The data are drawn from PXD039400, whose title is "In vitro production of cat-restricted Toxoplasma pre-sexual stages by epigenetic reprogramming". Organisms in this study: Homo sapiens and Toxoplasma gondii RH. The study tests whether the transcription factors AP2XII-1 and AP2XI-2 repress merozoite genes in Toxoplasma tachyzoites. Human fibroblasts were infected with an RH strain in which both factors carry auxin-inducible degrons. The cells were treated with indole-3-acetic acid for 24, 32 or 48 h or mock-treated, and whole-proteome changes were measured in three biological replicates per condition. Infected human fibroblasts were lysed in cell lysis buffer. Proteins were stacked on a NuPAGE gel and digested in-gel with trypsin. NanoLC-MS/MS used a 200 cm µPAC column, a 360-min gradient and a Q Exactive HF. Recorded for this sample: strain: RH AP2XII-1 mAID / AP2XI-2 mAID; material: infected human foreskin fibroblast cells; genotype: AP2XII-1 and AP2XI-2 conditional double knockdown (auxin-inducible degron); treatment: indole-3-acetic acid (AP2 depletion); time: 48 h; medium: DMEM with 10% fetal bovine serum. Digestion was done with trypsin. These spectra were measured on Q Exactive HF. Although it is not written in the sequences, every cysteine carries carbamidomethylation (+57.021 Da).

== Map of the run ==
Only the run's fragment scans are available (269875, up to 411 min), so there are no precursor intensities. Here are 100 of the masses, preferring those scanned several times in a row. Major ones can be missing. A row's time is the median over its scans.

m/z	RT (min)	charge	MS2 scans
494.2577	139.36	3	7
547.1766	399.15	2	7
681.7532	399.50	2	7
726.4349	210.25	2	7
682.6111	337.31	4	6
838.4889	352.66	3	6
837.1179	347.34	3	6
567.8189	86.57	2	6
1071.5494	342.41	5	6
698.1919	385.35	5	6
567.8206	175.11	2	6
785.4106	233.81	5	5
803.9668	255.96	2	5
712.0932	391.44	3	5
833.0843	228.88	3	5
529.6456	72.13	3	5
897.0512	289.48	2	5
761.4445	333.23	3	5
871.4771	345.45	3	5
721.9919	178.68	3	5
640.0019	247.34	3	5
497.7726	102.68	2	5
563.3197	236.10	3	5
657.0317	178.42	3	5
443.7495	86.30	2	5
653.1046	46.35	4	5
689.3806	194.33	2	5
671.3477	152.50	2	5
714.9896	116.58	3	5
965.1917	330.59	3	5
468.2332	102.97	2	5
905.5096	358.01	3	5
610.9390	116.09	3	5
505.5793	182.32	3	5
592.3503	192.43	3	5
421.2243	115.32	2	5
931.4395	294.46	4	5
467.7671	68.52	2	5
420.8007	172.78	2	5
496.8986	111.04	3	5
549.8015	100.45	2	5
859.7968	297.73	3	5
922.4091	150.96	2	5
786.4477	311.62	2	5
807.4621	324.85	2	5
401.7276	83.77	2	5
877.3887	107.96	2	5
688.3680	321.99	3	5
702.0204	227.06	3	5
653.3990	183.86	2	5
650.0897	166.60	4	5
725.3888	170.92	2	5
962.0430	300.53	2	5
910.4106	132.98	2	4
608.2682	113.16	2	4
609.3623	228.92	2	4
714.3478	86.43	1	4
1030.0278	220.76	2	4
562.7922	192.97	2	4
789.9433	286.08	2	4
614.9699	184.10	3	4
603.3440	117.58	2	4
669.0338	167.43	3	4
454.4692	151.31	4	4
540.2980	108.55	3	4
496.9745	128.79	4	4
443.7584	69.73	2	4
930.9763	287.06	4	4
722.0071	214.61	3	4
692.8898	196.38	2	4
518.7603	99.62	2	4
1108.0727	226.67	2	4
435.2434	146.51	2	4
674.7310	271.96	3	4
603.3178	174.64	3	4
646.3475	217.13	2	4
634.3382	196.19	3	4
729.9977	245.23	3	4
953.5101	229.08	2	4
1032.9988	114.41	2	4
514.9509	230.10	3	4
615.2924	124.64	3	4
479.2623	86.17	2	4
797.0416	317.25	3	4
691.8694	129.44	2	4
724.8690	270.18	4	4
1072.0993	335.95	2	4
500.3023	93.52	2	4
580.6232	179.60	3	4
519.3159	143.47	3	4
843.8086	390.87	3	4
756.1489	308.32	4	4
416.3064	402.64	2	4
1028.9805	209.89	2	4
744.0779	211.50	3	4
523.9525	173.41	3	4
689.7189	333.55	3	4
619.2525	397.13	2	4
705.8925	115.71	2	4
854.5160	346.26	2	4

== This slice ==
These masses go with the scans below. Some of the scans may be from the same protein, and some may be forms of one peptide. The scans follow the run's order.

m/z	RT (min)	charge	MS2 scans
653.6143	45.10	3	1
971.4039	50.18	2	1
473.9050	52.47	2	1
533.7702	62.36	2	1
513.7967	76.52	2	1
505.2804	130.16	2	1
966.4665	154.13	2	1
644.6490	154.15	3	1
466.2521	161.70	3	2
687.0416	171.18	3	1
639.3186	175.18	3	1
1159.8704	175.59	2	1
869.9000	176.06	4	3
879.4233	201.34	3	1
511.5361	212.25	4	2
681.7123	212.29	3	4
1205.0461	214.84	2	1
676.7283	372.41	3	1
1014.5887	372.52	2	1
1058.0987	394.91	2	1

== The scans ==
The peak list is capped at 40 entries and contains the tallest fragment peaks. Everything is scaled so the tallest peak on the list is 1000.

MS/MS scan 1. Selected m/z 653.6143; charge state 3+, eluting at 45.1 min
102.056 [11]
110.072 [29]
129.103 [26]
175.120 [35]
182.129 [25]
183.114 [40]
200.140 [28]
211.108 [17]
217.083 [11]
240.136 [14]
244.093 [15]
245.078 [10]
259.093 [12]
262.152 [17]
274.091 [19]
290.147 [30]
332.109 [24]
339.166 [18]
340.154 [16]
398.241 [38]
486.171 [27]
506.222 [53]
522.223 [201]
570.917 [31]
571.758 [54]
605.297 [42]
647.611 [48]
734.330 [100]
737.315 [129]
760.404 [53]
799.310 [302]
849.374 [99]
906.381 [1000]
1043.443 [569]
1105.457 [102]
Ion assignments:
y(1) 175.120
y(2) 290.147
y(4) 506.222
y(5) 605.297
y(6) 734.330
y(8) 906.381
y(9) 1043.443
y(9)^2+ 522.223
y(10)^2+ 571.758
y(13)^2+ 737.315
b(2)-17 211.108
b(3)-18 339.166
b(3)-17 340.154
b(7)-18 799.310
a(2) 200.140
precursor-18^3+ 647.611
internal ES 217.083
internal ED 245.078
internal EE 259.093
internal SED 332.109
Imm-E 102.056
Imm-H 110.072
Best match: QVEESEDVHGDEVSEDR
Chance of being right: 99%
Source protein: Nucleolar protein 56 (BN1205_004330, B9PPQ9, Toxoplasma gondii)

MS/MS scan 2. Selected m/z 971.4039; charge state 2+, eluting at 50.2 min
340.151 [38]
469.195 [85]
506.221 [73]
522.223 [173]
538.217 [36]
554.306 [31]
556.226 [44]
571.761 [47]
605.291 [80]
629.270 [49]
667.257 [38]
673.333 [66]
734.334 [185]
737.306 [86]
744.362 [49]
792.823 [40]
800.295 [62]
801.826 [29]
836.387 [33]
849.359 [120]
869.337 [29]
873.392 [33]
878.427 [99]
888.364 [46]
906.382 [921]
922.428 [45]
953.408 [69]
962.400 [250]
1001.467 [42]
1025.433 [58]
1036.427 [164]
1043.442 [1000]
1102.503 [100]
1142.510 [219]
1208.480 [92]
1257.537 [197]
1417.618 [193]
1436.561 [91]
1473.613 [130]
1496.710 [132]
Against scan 1, the neutral mass is about 17.03 Da lighter. The peaks in common include scan 1's y(4), y(5), y(6), y(8), y(9), y(9)^2+, y(10)^2+ and y(13)^2+.
Ion assignments:
y(4) 506.221
y(5) 605.291
y(6) 734.334
y(7) 849.359
y(8) 906.382
y(9) 1043.442
y(9)^2+ 522.223
y(10) 1142.510
y(10)^2+ 571.761
y(11) 1257.537
y(11)^2+ 629.270
y(13) 1473.613
y(13)^2+ 737.306
y(14)^2+ 801.826
b(3) 340.151
b(4) 469.195
b(5) 556.226
b(7) 800.295
b(9) 1036.427
b(11) 1208.480
y(8)-18 888.364
y(9)-18 1025.433
y(14)-18^2+ 792.823
b(5)-18 538.217
b(6)-18 667.257
precursor-18^2+ 962.400
Best match: [Gln->pyro-Glu]-QVEESEDVHGDEVSEDR
Chance of being right: 99%
Source protein: Nucleolar protein 56 (BN1205_004330, B9PPQ9, Toxoplasma gondii)

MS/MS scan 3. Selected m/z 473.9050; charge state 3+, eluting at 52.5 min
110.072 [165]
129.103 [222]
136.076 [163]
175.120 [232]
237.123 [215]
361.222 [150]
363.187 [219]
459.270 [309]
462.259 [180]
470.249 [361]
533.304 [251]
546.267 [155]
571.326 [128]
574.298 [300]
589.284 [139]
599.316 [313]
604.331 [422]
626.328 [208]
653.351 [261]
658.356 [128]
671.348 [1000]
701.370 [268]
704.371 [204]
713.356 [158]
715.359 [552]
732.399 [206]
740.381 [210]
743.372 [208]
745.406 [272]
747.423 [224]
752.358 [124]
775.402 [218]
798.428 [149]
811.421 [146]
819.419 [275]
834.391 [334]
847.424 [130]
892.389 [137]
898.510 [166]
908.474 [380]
Ion assignments:
y(3) 363.187
y(4) 462.259
y(6) 604.331
y(7) 732.399
y(8) 819.419
y(1)-18 129.103
y(7)-17 715.359
Best match: EAASELSQAAVSEK
Chance of being right: 90%
Source protein: Nucleolar protein 56 (BN1205_004330, B9PPQ9, Toxoplasma gondii)

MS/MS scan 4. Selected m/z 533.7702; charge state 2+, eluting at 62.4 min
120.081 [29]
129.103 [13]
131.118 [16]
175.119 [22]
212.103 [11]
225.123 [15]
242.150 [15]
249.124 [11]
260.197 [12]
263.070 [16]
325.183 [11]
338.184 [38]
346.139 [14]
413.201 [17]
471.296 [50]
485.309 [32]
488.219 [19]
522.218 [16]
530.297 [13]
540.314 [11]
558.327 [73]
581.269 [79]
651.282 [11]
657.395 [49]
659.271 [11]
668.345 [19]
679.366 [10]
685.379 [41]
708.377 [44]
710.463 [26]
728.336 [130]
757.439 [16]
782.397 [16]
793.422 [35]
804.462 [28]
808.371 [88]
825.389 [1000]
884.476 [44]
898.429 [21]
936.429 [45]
Ion assignments:
y(2) 260.197
y(4) 471.296
y(5) 558.327
y(6) 657.395
y(7) 804.462
b(2) 263.070
y(1)-18 129.103
y(5)-18 540.314
b(3)-64 346.139
Imm-F 120.081
Best match: M[Oxidation]DFVSPNLK
Chance of being right: 90%
Next best: LQPFNEYR (prob. 5%)
Another sequence also explains some of the peaks.
Source protein: Nucleolar protein 56 (BN1205_004330, B9PPQ9, Toxoplasma gondii)

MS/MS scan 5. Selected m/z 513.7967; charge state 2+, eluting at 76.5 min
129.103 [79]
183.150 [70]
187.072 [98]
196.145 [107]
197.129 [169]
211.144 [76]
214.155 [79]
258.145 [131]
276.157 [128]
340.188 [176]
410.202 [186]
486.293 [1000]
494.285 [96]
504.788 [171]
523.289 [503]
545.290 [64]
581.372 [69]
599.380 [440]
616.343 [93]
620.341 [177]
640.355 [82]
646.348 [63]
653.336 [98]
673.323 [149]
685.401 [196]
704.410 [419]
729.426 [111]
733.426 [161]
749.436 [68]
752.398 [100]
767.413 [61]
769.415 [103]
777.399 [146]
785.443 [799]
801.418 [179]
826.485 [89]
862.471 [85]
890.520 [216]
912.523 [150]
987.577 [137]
Ion assignments:
y(2) 276.157
y(4) 486.293
y(5) 599.380
y(7) 785.443
y(1)-18 129.103
y(2)-18 258.145
y(5)-18 581.372
b(4)-18 410.202
b(5)-18 523.289
b(6)-18 620.341
b(7)-18 733.426
b(8)-18 862.471
a(2) 214.155
precursor-18^2+ 504.788
internal LP-28 183.150
internal GE 187.072
internal LP 211.144
internal ELP 340.188
Best match: QLGELPIEK
Chance of being right: 99%
Source protein: Nucleolar protein 56 (BN1205_004330, B9PPQ9, Toxoplasma gondii)

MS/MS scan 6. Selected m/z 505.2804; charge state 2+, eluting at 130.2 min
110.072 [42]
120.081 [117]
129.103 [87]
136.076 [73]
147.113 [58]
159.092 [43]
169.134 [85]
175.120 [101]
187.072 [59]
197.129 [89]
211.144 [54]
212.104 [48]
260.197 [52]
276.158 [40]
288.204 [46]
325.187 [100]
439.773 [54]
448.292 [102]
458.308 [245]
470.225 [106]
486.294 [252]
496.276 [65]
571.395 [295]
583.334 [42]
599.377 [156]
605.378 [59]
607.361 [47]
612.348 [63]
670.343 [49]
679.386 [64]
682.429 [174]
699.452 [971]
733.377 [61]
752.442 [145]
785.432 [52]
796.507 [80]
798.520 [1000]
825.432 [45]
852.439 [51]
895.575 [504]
Against scan 5, the neutral mass is about 17.03 Da lighter. Shared peaks include that scan's y(2), y(4), y(5) and y(7).
Ion assignments:
y(1) 147.113
y(2) 276.158
y(4) 486.294
y(5) 599.377
y(7) 785.432
y(1)-18 129.103
a(2) 197.129
precursor-18^2+ 496.276
Best match: [Gln->pyro-Glu]-QLGELPIEK
Chance of being right: 80%
Next best: QEFFVALR (prob. 15%)
Another sequence also explains some of the peaks.
Source protein: Nucleolar protein 56 (BN1205_004330, B9PPQ9, Toxoplasma gondii), if the peptide is right
Apparently also in the isolation window: IPVQLGIIR, charge 2, m/z 504.83; its peaks: y(1) 175.120, b(2) 211.144, y(2) 288.204, y(4) 458.308, y(5) 571.395, y(6) 699.452, y(7) 798.520, y(8) 895.575

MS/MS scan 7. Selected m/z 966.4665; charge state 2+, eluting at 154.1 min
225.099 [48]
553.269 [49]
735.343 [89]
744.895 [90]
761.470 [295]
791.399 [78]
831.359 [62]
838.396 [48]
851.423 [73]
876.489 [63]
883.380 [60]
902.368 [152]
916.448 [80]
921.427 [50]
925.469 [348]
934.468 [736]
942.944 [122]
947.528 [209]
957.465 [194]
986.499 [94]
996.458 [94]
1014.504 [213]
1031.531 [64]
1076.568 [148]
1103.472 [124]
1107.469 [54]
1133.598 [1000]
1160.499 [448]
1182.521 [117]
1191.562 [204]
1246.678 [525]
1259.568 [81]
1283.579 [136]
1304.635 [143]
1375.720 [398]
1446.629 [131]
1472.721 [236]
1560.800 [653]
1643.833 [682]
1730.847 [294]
Ion assignments:
y(6) 761.470
y(7) 876.489
y(8) 947.528
y(9) 1076.568
y(10) 1133.598
y(11) 1246.678
y(12) 1375.720
y(14) 1560.800
b(2) 225.099
y(15)-64 1643.833
b(7)-64 735.343
b(11)-64 1107.469
precursor-64^2+ 934.468
precursor-18^2+ 957.465
Best match: HSM[Oxidation]GQEIGEADFVNIIR
Chance of being right: 99%
Source protein: Nucleolar protein 56 (BN1205_004330, B9PPQ9, Toxoplasma gondii)

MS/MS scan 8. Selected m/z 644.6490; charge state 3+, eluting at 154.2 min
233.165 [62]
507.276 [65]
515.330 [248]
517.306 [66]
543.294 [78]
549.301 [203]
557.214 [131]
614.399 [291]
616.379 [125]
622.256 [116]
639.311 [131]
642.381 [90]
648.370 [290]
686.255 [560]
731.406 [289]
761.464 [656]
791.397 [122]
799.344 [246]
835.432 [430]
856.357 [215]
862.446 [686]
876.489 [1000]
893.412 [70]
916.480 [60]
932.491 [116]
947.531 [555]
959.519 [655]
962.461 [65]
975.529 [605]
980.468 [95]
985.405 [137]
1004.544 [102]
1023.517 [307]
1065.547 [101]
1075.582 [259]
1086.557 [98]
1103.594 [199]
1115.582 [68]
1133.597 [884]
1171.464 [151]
Same neutral mass as scan 7, at another charge and at about the same time. The peaks in common include scan 7's y(6), y(7), y(8) and y(10).
Ion assignments:
y(4) 515.330
y(5) 614.399
y(6) 761.464
y(7) 876.489
y(8) 947.531
y(10) 1133.597
b(5) 557.214
b(6) 686.255
b(7) 799.344
b(8) 856.357
b(9) 985.405
b(11) 1171.464
y(10)-18 1115.582
b(6)-64 622.256
Best match: HSM[Oxidation]GQEIGEADFVNIIR
Chance of being right: 99%
Source protein: Nucleolar protein 56 (BN1205_004330, B9PPQ9, Toxoplasma gondii)
Apparently also in the isolation window: ALQLMDVTLQR, charge 2, m/z 644.36; its peaks: y(4) 517.306, y(5) 616.379, y(6) 731.406, y(7) 862.446, y(8) 975.529, y(9) 1103.594

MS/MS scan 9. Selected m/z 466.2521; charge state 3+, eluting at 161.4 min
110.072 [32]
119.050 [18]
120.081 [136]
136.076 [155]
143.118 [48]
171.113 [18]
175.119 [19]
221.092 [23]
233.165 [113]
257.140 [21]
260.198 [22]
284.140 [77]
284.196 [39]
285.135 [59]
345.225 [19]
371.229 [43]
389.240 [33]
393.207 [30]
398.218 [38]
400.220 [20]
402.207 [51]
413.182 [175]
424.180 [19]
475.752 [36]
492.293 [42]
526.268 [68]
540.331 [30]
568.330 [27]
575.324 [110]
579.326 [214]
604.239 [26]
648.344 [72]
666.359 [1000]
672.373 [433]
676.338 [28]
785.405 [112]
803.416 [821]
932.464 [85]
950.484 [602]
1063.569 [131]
Ion assignments:
y(1) 175.119
y(3) 345.225
y(4) 492.293
y(5) 579.326
y(6) 666.359
y(7) 803.416
y(8) 950.484
y(9) 1063.569
b(2) 221.092
y(6)-18 648.344
y(7)-18 785.405
y(7)-18^2+ 393.207
internal GL-28 143.118
internal GL 171.113
internal FH-28 257.140
internal GLL 284.196
internal FH 285.135
internal LFH 398.218
Imm-H 110.072
Imm-F 120.081
Imm-Y 136.076
Best match: YGLLFHSSFIGR
Chance of being right: 99%
Source protein: Nucleolar protein 56 (BN1205_004330, B9PPQ9, Toxoplasma gondii)

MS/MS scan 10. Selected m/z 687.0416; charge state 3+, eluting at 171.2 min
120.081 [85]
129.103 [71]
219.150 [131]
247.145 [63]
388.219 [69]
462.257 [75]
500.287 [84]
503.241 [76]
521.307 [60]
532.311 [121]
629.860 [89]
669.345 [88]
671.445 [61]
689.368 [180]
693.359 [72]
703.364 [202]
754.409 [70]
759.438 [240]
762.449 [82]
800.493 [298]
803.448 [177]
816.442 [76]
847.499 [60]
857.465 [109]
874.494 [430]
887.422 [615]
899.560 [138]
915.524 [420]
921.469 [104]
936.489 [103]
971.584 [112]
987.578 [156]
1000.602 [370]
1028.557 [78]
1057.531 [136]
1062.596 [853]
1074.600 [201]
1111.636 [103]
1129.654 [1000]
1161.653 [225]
Ion assignments:
y(4) 462.257
y(7) 803.448
y(8) 874.494
y(9) 987.578
y(10) 1074.600
b(4) 500.287
b(7) 857.465
y(1)-18 129.103
b(2)-18^2+ 120.081
Best match: KQDKPIM[Oxidation]QSIALLDSLDK
Chance of being right: 90%
Source protein: Nucleolar protein 56 (BN1205_004330, B9PPQ9, Toxoplasma gondii)

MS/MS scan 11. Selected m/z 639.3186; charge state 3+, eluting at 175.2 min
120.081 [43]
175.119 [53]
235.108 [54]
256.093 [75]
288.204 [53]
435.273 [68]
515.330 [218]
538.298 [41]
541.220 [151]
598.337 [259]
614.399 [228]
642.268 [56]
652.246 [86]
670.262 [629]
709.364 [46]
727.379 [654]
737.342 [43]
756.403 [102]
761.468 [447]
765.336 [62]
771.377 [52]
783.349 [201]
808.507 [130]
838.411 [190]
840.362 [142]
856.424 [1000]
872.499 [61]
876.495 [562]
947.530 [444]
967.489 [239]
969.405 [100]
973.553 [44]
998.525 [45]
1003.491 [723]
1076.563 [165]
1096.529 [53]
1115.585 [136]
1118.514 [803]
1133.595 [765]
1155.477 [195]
Compared with scan 7, the neutral mass is about 15.98 Da lighter. Recurring here: that scan's y(6), y(7), y(8) and y(10).
Ion assignments:
y(1) 175.119
y(2) 288.204
y(4) 515.330
y(5) 614.399
y(6) 761.468
y(7) 876.495
y(8) 947.530
y(10) 1133.595
b(5) 541.220
b(6) 670.262
b(7) 783.349
b(8) 840.362
b(9) 969.405
b(11) 1155.477
y(10)-18 1115.585
b(6)-18 652.246
b(7)-18 765.336
a(6) 642.268
Imm-F 120.081
Best match: HSMGQEIGEADFVNIIR
Chance of being right: 99%
Source protein: Nucleolar protein 56 (BN1205_004330, B9PPQ9, Toxoplasma gondii)

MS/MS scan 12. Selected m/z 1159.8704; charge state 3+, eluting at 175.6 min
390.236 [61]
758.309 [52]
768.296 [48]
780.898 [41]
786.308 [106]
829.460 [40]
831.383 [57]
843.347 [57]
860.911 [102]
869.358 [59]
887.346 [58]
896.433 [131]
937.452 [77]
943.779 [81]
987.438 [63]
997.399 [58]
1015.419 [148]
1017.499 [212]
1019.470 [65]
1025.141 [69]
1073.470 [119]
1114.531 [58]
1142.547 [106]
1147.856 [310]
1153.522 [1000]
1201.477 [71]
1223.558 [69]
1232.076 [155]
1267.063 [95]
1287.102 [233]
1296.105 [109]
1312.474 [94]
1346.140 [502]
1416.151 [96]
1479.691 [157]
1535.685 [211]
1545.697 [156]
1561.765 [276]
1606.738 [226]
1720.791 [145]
Ion assignments:
y(4) 390.236
y(15)^2+ 780.898
y(16) 1720.791
y(16)^2+ 860.911
y(17)^2+ 896.433
y(19)^2+ 1017.499
y(25)^2+ 1346.140
b(6) 786.308
b(7) 887.346
b(8) 1015.419
b(10) 1201.477
y(24)-17^2+ 1287.102
b(6)-18 768.296
b(7)-18 869.358
b(8)-18 997.399
b(27)-17^2+ 1535.685
a(6) 758.309
precursor-18^3+ 1153.522
Best match: EQFDEHTQGEELLEACGGSEEIRDEVVAATK as its M+1 isotope
Chance of being right: 90%
Source protein: Nucleolar protein 56 (BN1205_004330, B9PPQ9, Toxoplasma gondii)

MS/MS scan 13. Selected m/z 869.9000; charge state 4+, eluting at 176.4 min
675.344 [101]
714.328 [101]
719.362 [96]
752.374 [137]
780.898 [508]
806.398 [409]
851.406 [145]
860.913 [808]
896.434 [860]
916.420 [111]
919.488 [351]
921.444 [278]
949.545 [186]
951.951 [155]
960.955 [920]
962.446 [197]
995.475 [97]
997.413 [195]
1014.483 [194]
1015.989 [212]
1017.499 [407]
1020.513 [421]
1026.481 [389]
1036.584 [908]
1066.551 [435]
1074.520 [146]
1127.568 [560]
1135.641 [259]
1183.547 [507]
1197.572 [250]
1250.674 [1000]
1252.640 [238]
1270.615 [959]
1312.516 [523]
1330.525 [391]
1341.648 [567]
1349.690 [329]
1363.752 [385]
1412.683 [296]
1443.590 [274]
Ion assignments:
y(15)^2+ 780.898
y(16)^2+ 860.913
y(17)^2+ 896.434
y(18)^2+ 960.955
y(19)^2+ 1017.499
b(11) 1330.525
b(12) 1443.590
y(18)-18^2+ 951.951
b(8)-18 997.413
b(11)-18 1312.516
Best match: EQFDEHTQGEELLEACGGSEEIRDEVVAATK
Chance of being right: 60%
Source protein: Nucleolar protein 56 (BN1205_004330, B9PPQ9, Toxoplasma gondii), if the peptide is right
Apparently also in the isolation window: TEAALDVSTYNVALLR, charge 2, m/z 868.47; its peaks: y(8) 949.545, y(9) 1036.584, y(11) 1250.674, y(12) 1363.752

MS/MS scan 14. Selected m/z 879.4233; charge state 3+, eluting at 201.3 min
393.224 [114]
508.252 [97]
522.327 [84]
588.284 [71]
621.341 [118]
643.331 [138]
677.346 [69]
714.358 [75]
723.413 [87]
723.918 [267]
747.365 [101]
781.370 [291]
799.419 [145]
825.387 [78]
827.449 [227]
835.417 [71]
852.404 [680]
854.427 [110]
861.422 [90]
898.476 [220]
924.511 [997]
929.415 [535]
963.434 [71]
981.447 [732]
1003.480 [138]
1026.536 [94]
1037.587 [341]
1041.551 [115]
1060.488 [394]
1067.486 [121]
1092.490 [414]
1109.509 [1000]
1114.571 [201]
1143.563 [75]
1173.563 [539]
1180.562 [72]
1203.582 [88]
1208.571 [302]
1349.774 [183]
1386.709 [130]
Ion assignments:
y(3) 393.224
y(4) 508.252
y(5) 621.341
y(6) 781.370
y(7) 852.404
y(8) 981.447
y(9) 1109.509
y(10) 1208.571
b(6) 714.358
b(7) 827.449
b(8) 898.476
b(9) 1026.536
y(8)-18 963.434
y(9)-17 1092.490
Best match: VKGWDQIAQDTDAVQEACLDFAR
Chance of being right: 99%
Source protein: Nucleolar protein 56 (BN1205_004330, B9PPQ9, Toxoplasma gondii)

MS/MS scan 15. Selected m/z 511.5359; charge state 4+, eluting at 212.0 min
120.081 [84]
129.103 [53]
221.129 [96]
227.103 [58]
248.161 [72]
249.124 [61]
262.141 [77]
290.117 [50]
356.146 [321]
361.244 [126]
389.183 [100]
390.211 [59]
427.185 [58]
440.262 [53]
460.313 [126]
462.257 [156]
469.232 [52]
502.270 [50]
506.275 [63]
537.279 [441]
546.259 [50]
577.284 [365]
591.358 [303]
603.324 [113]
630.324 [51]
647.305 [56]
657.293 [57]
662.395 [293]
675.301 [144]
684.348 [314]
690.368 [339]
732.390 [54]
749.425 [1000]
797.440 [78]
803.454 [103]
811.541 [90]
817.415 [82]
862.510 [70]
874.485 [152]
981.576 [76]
Against scan 10, the neutral mass is about 15.99 Da lighter. Recurring here: scan 10's y(4), y(7) and y(8).
Ion assignments:
y(2) 262.141
y(4) 462.257
y(5) 577.284
y(6) 690.368
y(7) 803.454
y(8) 874.485
y(1)-18 129.103
Best match: KQDKPIMQSIALLDSLDK
Chance of being right: 90%
Source protein: Nucleolar protein 56 (BN1205_004330, B9PPQ9, Toxoplasma gondii)

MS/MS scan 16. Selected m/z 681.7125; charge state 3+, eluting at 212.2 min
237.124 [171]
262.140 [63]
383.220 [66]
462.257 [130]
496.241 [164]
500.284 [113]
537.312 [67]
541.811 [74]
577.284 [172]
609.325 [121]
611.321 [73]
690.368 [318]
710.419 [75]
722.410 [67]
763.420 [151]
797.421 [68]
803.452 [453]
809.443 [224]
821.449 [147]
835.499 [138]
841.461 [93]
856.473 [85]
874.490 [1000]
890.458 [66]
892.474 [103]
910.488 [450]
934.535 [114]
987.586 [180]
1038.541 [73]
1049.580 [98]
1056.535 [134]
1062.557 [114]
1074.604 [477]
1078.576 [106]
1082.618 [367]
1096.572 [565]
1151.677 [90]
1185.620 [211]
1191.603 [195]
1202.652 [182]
Same neutral mass as scan 15, in a different charge state and at about the same time. The peaks in common include that scan's y(2), y(4), y(5), y(6), y(7) and y(8).
Ion assignments:
y(2) 262.140
y(4) 462.257
y(5) 577.284
y(6) 690.368
y(7) 803.452
y(8) 874.490
y(10) 1074.604
y(11) 1202.652
b(4) 500.284
b(6) 710.419
b(7) 841.461
y(8)-18 856.473
y(14)-18^2+ 763.420
b(9)-18 1038.541
Best match: KQDKPIMQSIALLDSLDK
Chance of being right: 99%
Source protein: Nucleolar protein 56 (BN1205_004330, B9PPQ9, Toxoplasma gondii)

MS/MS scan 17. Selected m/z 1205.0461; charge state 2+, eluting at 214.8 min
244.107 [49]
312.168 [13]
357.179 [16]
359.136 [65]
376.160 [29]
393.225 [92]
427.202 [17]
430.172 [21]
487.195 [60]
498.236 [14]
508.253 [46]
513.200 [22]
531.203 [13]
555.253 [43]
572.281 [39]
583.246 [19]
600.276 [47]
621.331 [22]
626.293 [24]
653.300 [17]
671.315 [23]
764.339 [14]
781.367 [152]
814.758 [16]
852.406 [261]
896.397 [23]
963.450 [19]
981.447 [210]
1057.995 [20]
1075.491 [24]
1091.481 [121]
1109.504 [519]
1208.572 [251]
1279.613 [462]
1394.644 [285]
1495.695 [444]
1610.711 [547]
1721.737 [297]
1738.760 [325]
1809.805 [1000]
Relative to scan 14, this peptide measures about 227.17 Da lighter. Recurring here: scan 14's y(3), y(4), y(5), y(6), y(7), y(8), y(9) and y(10). Moved by the same mass: scan 14's b(6) to 487.195 (b(4) here), b(7) to 600.276 (b(5) here), b(8) to 671.315 (b(6) here).
Ion assignments:
y(3) 393.225
y(4) 508.253
y(5) 621.331
y(6) 781.367
y(7) 852.406
y(8) 981.447
y(9) 1109.504
y(10) 1208.572
y(11) 1279.613
y(12) 1394.644
y(13) 1495.695
y(14) 1610.711
y(15) 1738.760
y(16) 1809.805
b(2) 244.107
b(3) 359.136
b(4) 487.195
b(5) 600.276
b(6) 671.315
y(6)-17 764.339
y(15)-17 1721.737
b(5)-17 583.246
b(6)-18 653.300
b(8)-18 896.397
a(5) 572.281
internal DQI 357.179
internal WDQ 430.172
Best match: GWDQIAQDTDAVQEACLDFAR
Chance of being right: 99%
Source protein: Nucleolar protein 56 (BN1205_004330, B9PPQ9, Toxoplasma gondii)

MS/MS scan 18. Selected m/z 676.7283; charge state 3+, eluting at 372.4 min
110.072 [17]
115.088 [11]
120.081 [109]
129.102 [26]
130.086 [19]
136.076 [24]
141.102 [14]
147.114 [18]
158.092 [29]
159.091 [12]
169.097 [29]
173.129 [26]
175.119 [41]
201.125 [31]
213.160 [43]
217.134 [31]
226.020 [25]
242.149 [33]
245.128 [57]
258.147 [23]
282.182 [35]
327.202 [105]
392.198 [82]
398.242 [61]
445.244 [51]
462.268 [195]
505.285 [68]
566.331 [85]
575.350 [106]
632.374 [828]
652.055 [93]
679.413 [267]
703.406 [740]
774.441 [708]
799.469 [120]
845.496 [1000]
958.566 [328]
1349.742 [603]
Ion assignments:
y(1) 175.119
y(4) 462.268
y(5) 575.350
y(6) 632.374
y(7) 703.406
y(8) 774.441
y(9) 845.496
y(10) 958.566
y(13) 1349.742
b(2) 213.160
b(3) 327.202
b(4) 398.242
b(6) 566.331
b(7) 679.413
y(1)-17 158.092
y(2)-17 245.128
y(4)-17 445.244
internal AP-28 141.102
internal AP 169.097
internal VT-28 173.129
internal VT 201.125
internal AGI 242.149
internal PAI 282.182
internal PFF 392.198
Imm-F 120.081
Best match: LVNAPAIPFFLAAAGIVTSR
Chance of being right: 99%
Source protein: CDP-alcohol phosphatidyltransferase superfamily protein (BN1205_072950, B9QAV9, Toxoplasma gondii)

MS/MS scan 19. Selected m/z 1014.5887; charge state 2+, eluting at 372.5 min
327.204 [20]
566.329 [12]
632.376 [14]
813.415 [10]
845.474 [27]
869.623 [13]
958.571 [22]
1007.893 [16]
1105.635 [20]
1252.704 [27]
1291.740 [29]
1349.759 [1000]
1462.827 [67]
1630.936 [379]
The same neutral mass as scan 18, at another charge and at about the same time. The peaks in common include scan 18's b(3), b(6), y(6), y(10) and y(13).
Ion assignments:
y(6) 632.376
y(9) 845.474
y(10) 958.571
y(11) 1105.635
y(12) 1252.704
y(13) 1349.759
y(14) 1462.827
y(16) 1630.936
b(3) 327.204
b(6) 566.329
Best match: LVNAPAIPFFLAAAGIVTSR
Chance of being right: 90%
Source protein: CDP-alcohol phosphatidyltransferase superfamily protein (BN1205_072950, B9QAV9, Toxoplasma gondii)

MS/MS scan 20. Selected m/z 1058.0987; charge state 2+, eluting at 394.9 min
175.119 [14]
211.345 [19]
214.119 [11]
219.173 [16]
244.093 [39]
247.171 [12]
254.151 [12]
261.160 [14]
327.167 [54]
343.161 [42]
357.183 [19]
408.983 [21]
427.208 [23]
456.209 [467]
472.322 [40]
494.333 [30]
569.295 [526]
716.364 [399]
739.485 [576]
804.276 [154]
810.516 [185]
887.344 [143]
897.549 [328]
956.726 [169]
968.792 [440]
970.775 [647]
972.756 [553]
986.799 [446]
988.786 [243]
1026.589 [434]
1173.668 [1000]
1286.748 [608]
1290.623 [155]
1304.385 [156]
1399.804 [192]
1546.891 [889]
Ion assignments:
y(1) 175.119
y(4) 472.322
y(7) 739.485
y(8) 810.516
y(9) 897.549
y(10) 1026.589
y(11) 1173.668
y(12) 1286.748
y(13) 1399.804
y(14) 1546.891
b(3) 327.167
b(4) 456.209
b(5) 569.295
b(6) 716.364
internal VN 214.119
internal NE 244.093
internal IF 261.160
internal VNE 343.161
internal PGLLL 494.333
Best match: [Acetyl]-AVNEIFLLFESAPGLLLAR
Chance of being right: 99%
Source protein: Nucleolar protein 56 (BN1205_004330, B9PPQ9, Toxoplasma gondii)

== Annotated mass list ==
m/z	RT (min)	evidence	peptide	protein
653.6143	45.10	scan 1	QVEESEDVHGDEVSEDR	Nucleolar protein 56 (B9PPQ9)
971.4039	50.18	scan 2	[Gln->pyro-Glu]-QVEESEDVHGDEVSEDR	Nucleolar protein 56 (B9PPQ9)
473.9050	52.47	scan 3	EAASELSQAAVSEK	Nucleolar protein 56 (B9PPQ9)
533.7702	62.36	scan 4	M[Oxidation]DFVSPNLK	Nucleolar protein 56 (B9PPQ9)
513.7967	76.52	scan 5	QLGELPIEK	Nucleolar protein 56 (B9PPQ9)
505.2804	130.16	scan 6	[Gln->pyro-Glu]-QLGELPIEK (uncertain)	Nucleolar protein 56 (B9PPQ9), if the peptide is right
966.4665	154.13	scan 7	HSM[Oxidation]GQEIGEADFVNIIR	Nucleolar protein 56 (B9PPQ9)
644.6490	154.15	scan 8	HSM[Oxidation]GQEIGEADFVNIIR	Nucleolar protein 56 (B9PPQ9)
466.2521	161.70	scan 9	YGLLFHSSFIGR	Nucleolar protein 56 (B9PPQ9)
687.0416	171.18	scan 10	KQDKPIM[Oxidation]QSIALLDSLDK	Nucleolar protein 56 (B9PPQ9)
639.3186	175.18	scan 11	HSMGQEIGEADFVNIIR	Nucleolar protein 56 (B9PPQ9)
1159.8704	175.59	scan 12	EQFDEHTQGEELLEACGGSEEIRDEVVAATK as its M+1 isotope	Nucleolar protein 56 (B9PPQ9)
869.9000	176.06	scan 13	EQFDEHTQGEELLEACGGSEEIRDEVVAATK (uncertain)	Nucleolar protein 56 (B9PPQ9), if the peptide is right
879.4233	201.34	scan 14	VKGWDQIAQDTDAVQEACLDFAR	Nucleolar protein 56 (B9PPQ9)
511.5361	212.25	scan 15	KQDKPIMQSIALLDSLDK	Nucleolar protein 56 (B9PPQ9)
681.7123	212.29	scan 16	KQDKPIMQSIALLDSLDK	Nucleolar protein 56 (B9PPQ9)
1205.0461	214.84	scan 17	GWDQIAQDTDAVQEACLDFAR	Nucleolar protein 56 (B9PPQ9)
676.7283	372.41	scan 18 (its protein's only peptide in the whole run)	LVNAPAIPFFLAAAGIVTSR	CDP-alcohol phosphatidyltransferase superfamily protein (B9QAV9) (rests on one peptide)
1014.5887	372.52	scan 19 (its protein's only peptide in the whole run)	LVNAPAIPFFLAAAGIVTSR	CDP-alcohol phosphatidyltransferase superfamily protein (B9QAV9) (rests on one peptide)
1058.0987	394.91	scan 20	[Acetyl]-AVNEIFLLFESAPGLLLAR	Nucleolar protein 56 (B9PPQ9)

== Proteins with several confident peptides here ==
- Scans 1, 2, 3, 4, 5, 7, 8, 9, 10, 11, 12, 14, 15, 16, 17 and 20: 11 peptides of Nucleolar protein 56 (BN1205_004330, B9PPQ9, Toxoplasma gondii). These scans cover residues 2-43, 151-159, 179-196, 237-284, 307-315, 367-378, 452-465 and 503-519 of its 536 residues. Scans 6 and 13 may belong here too.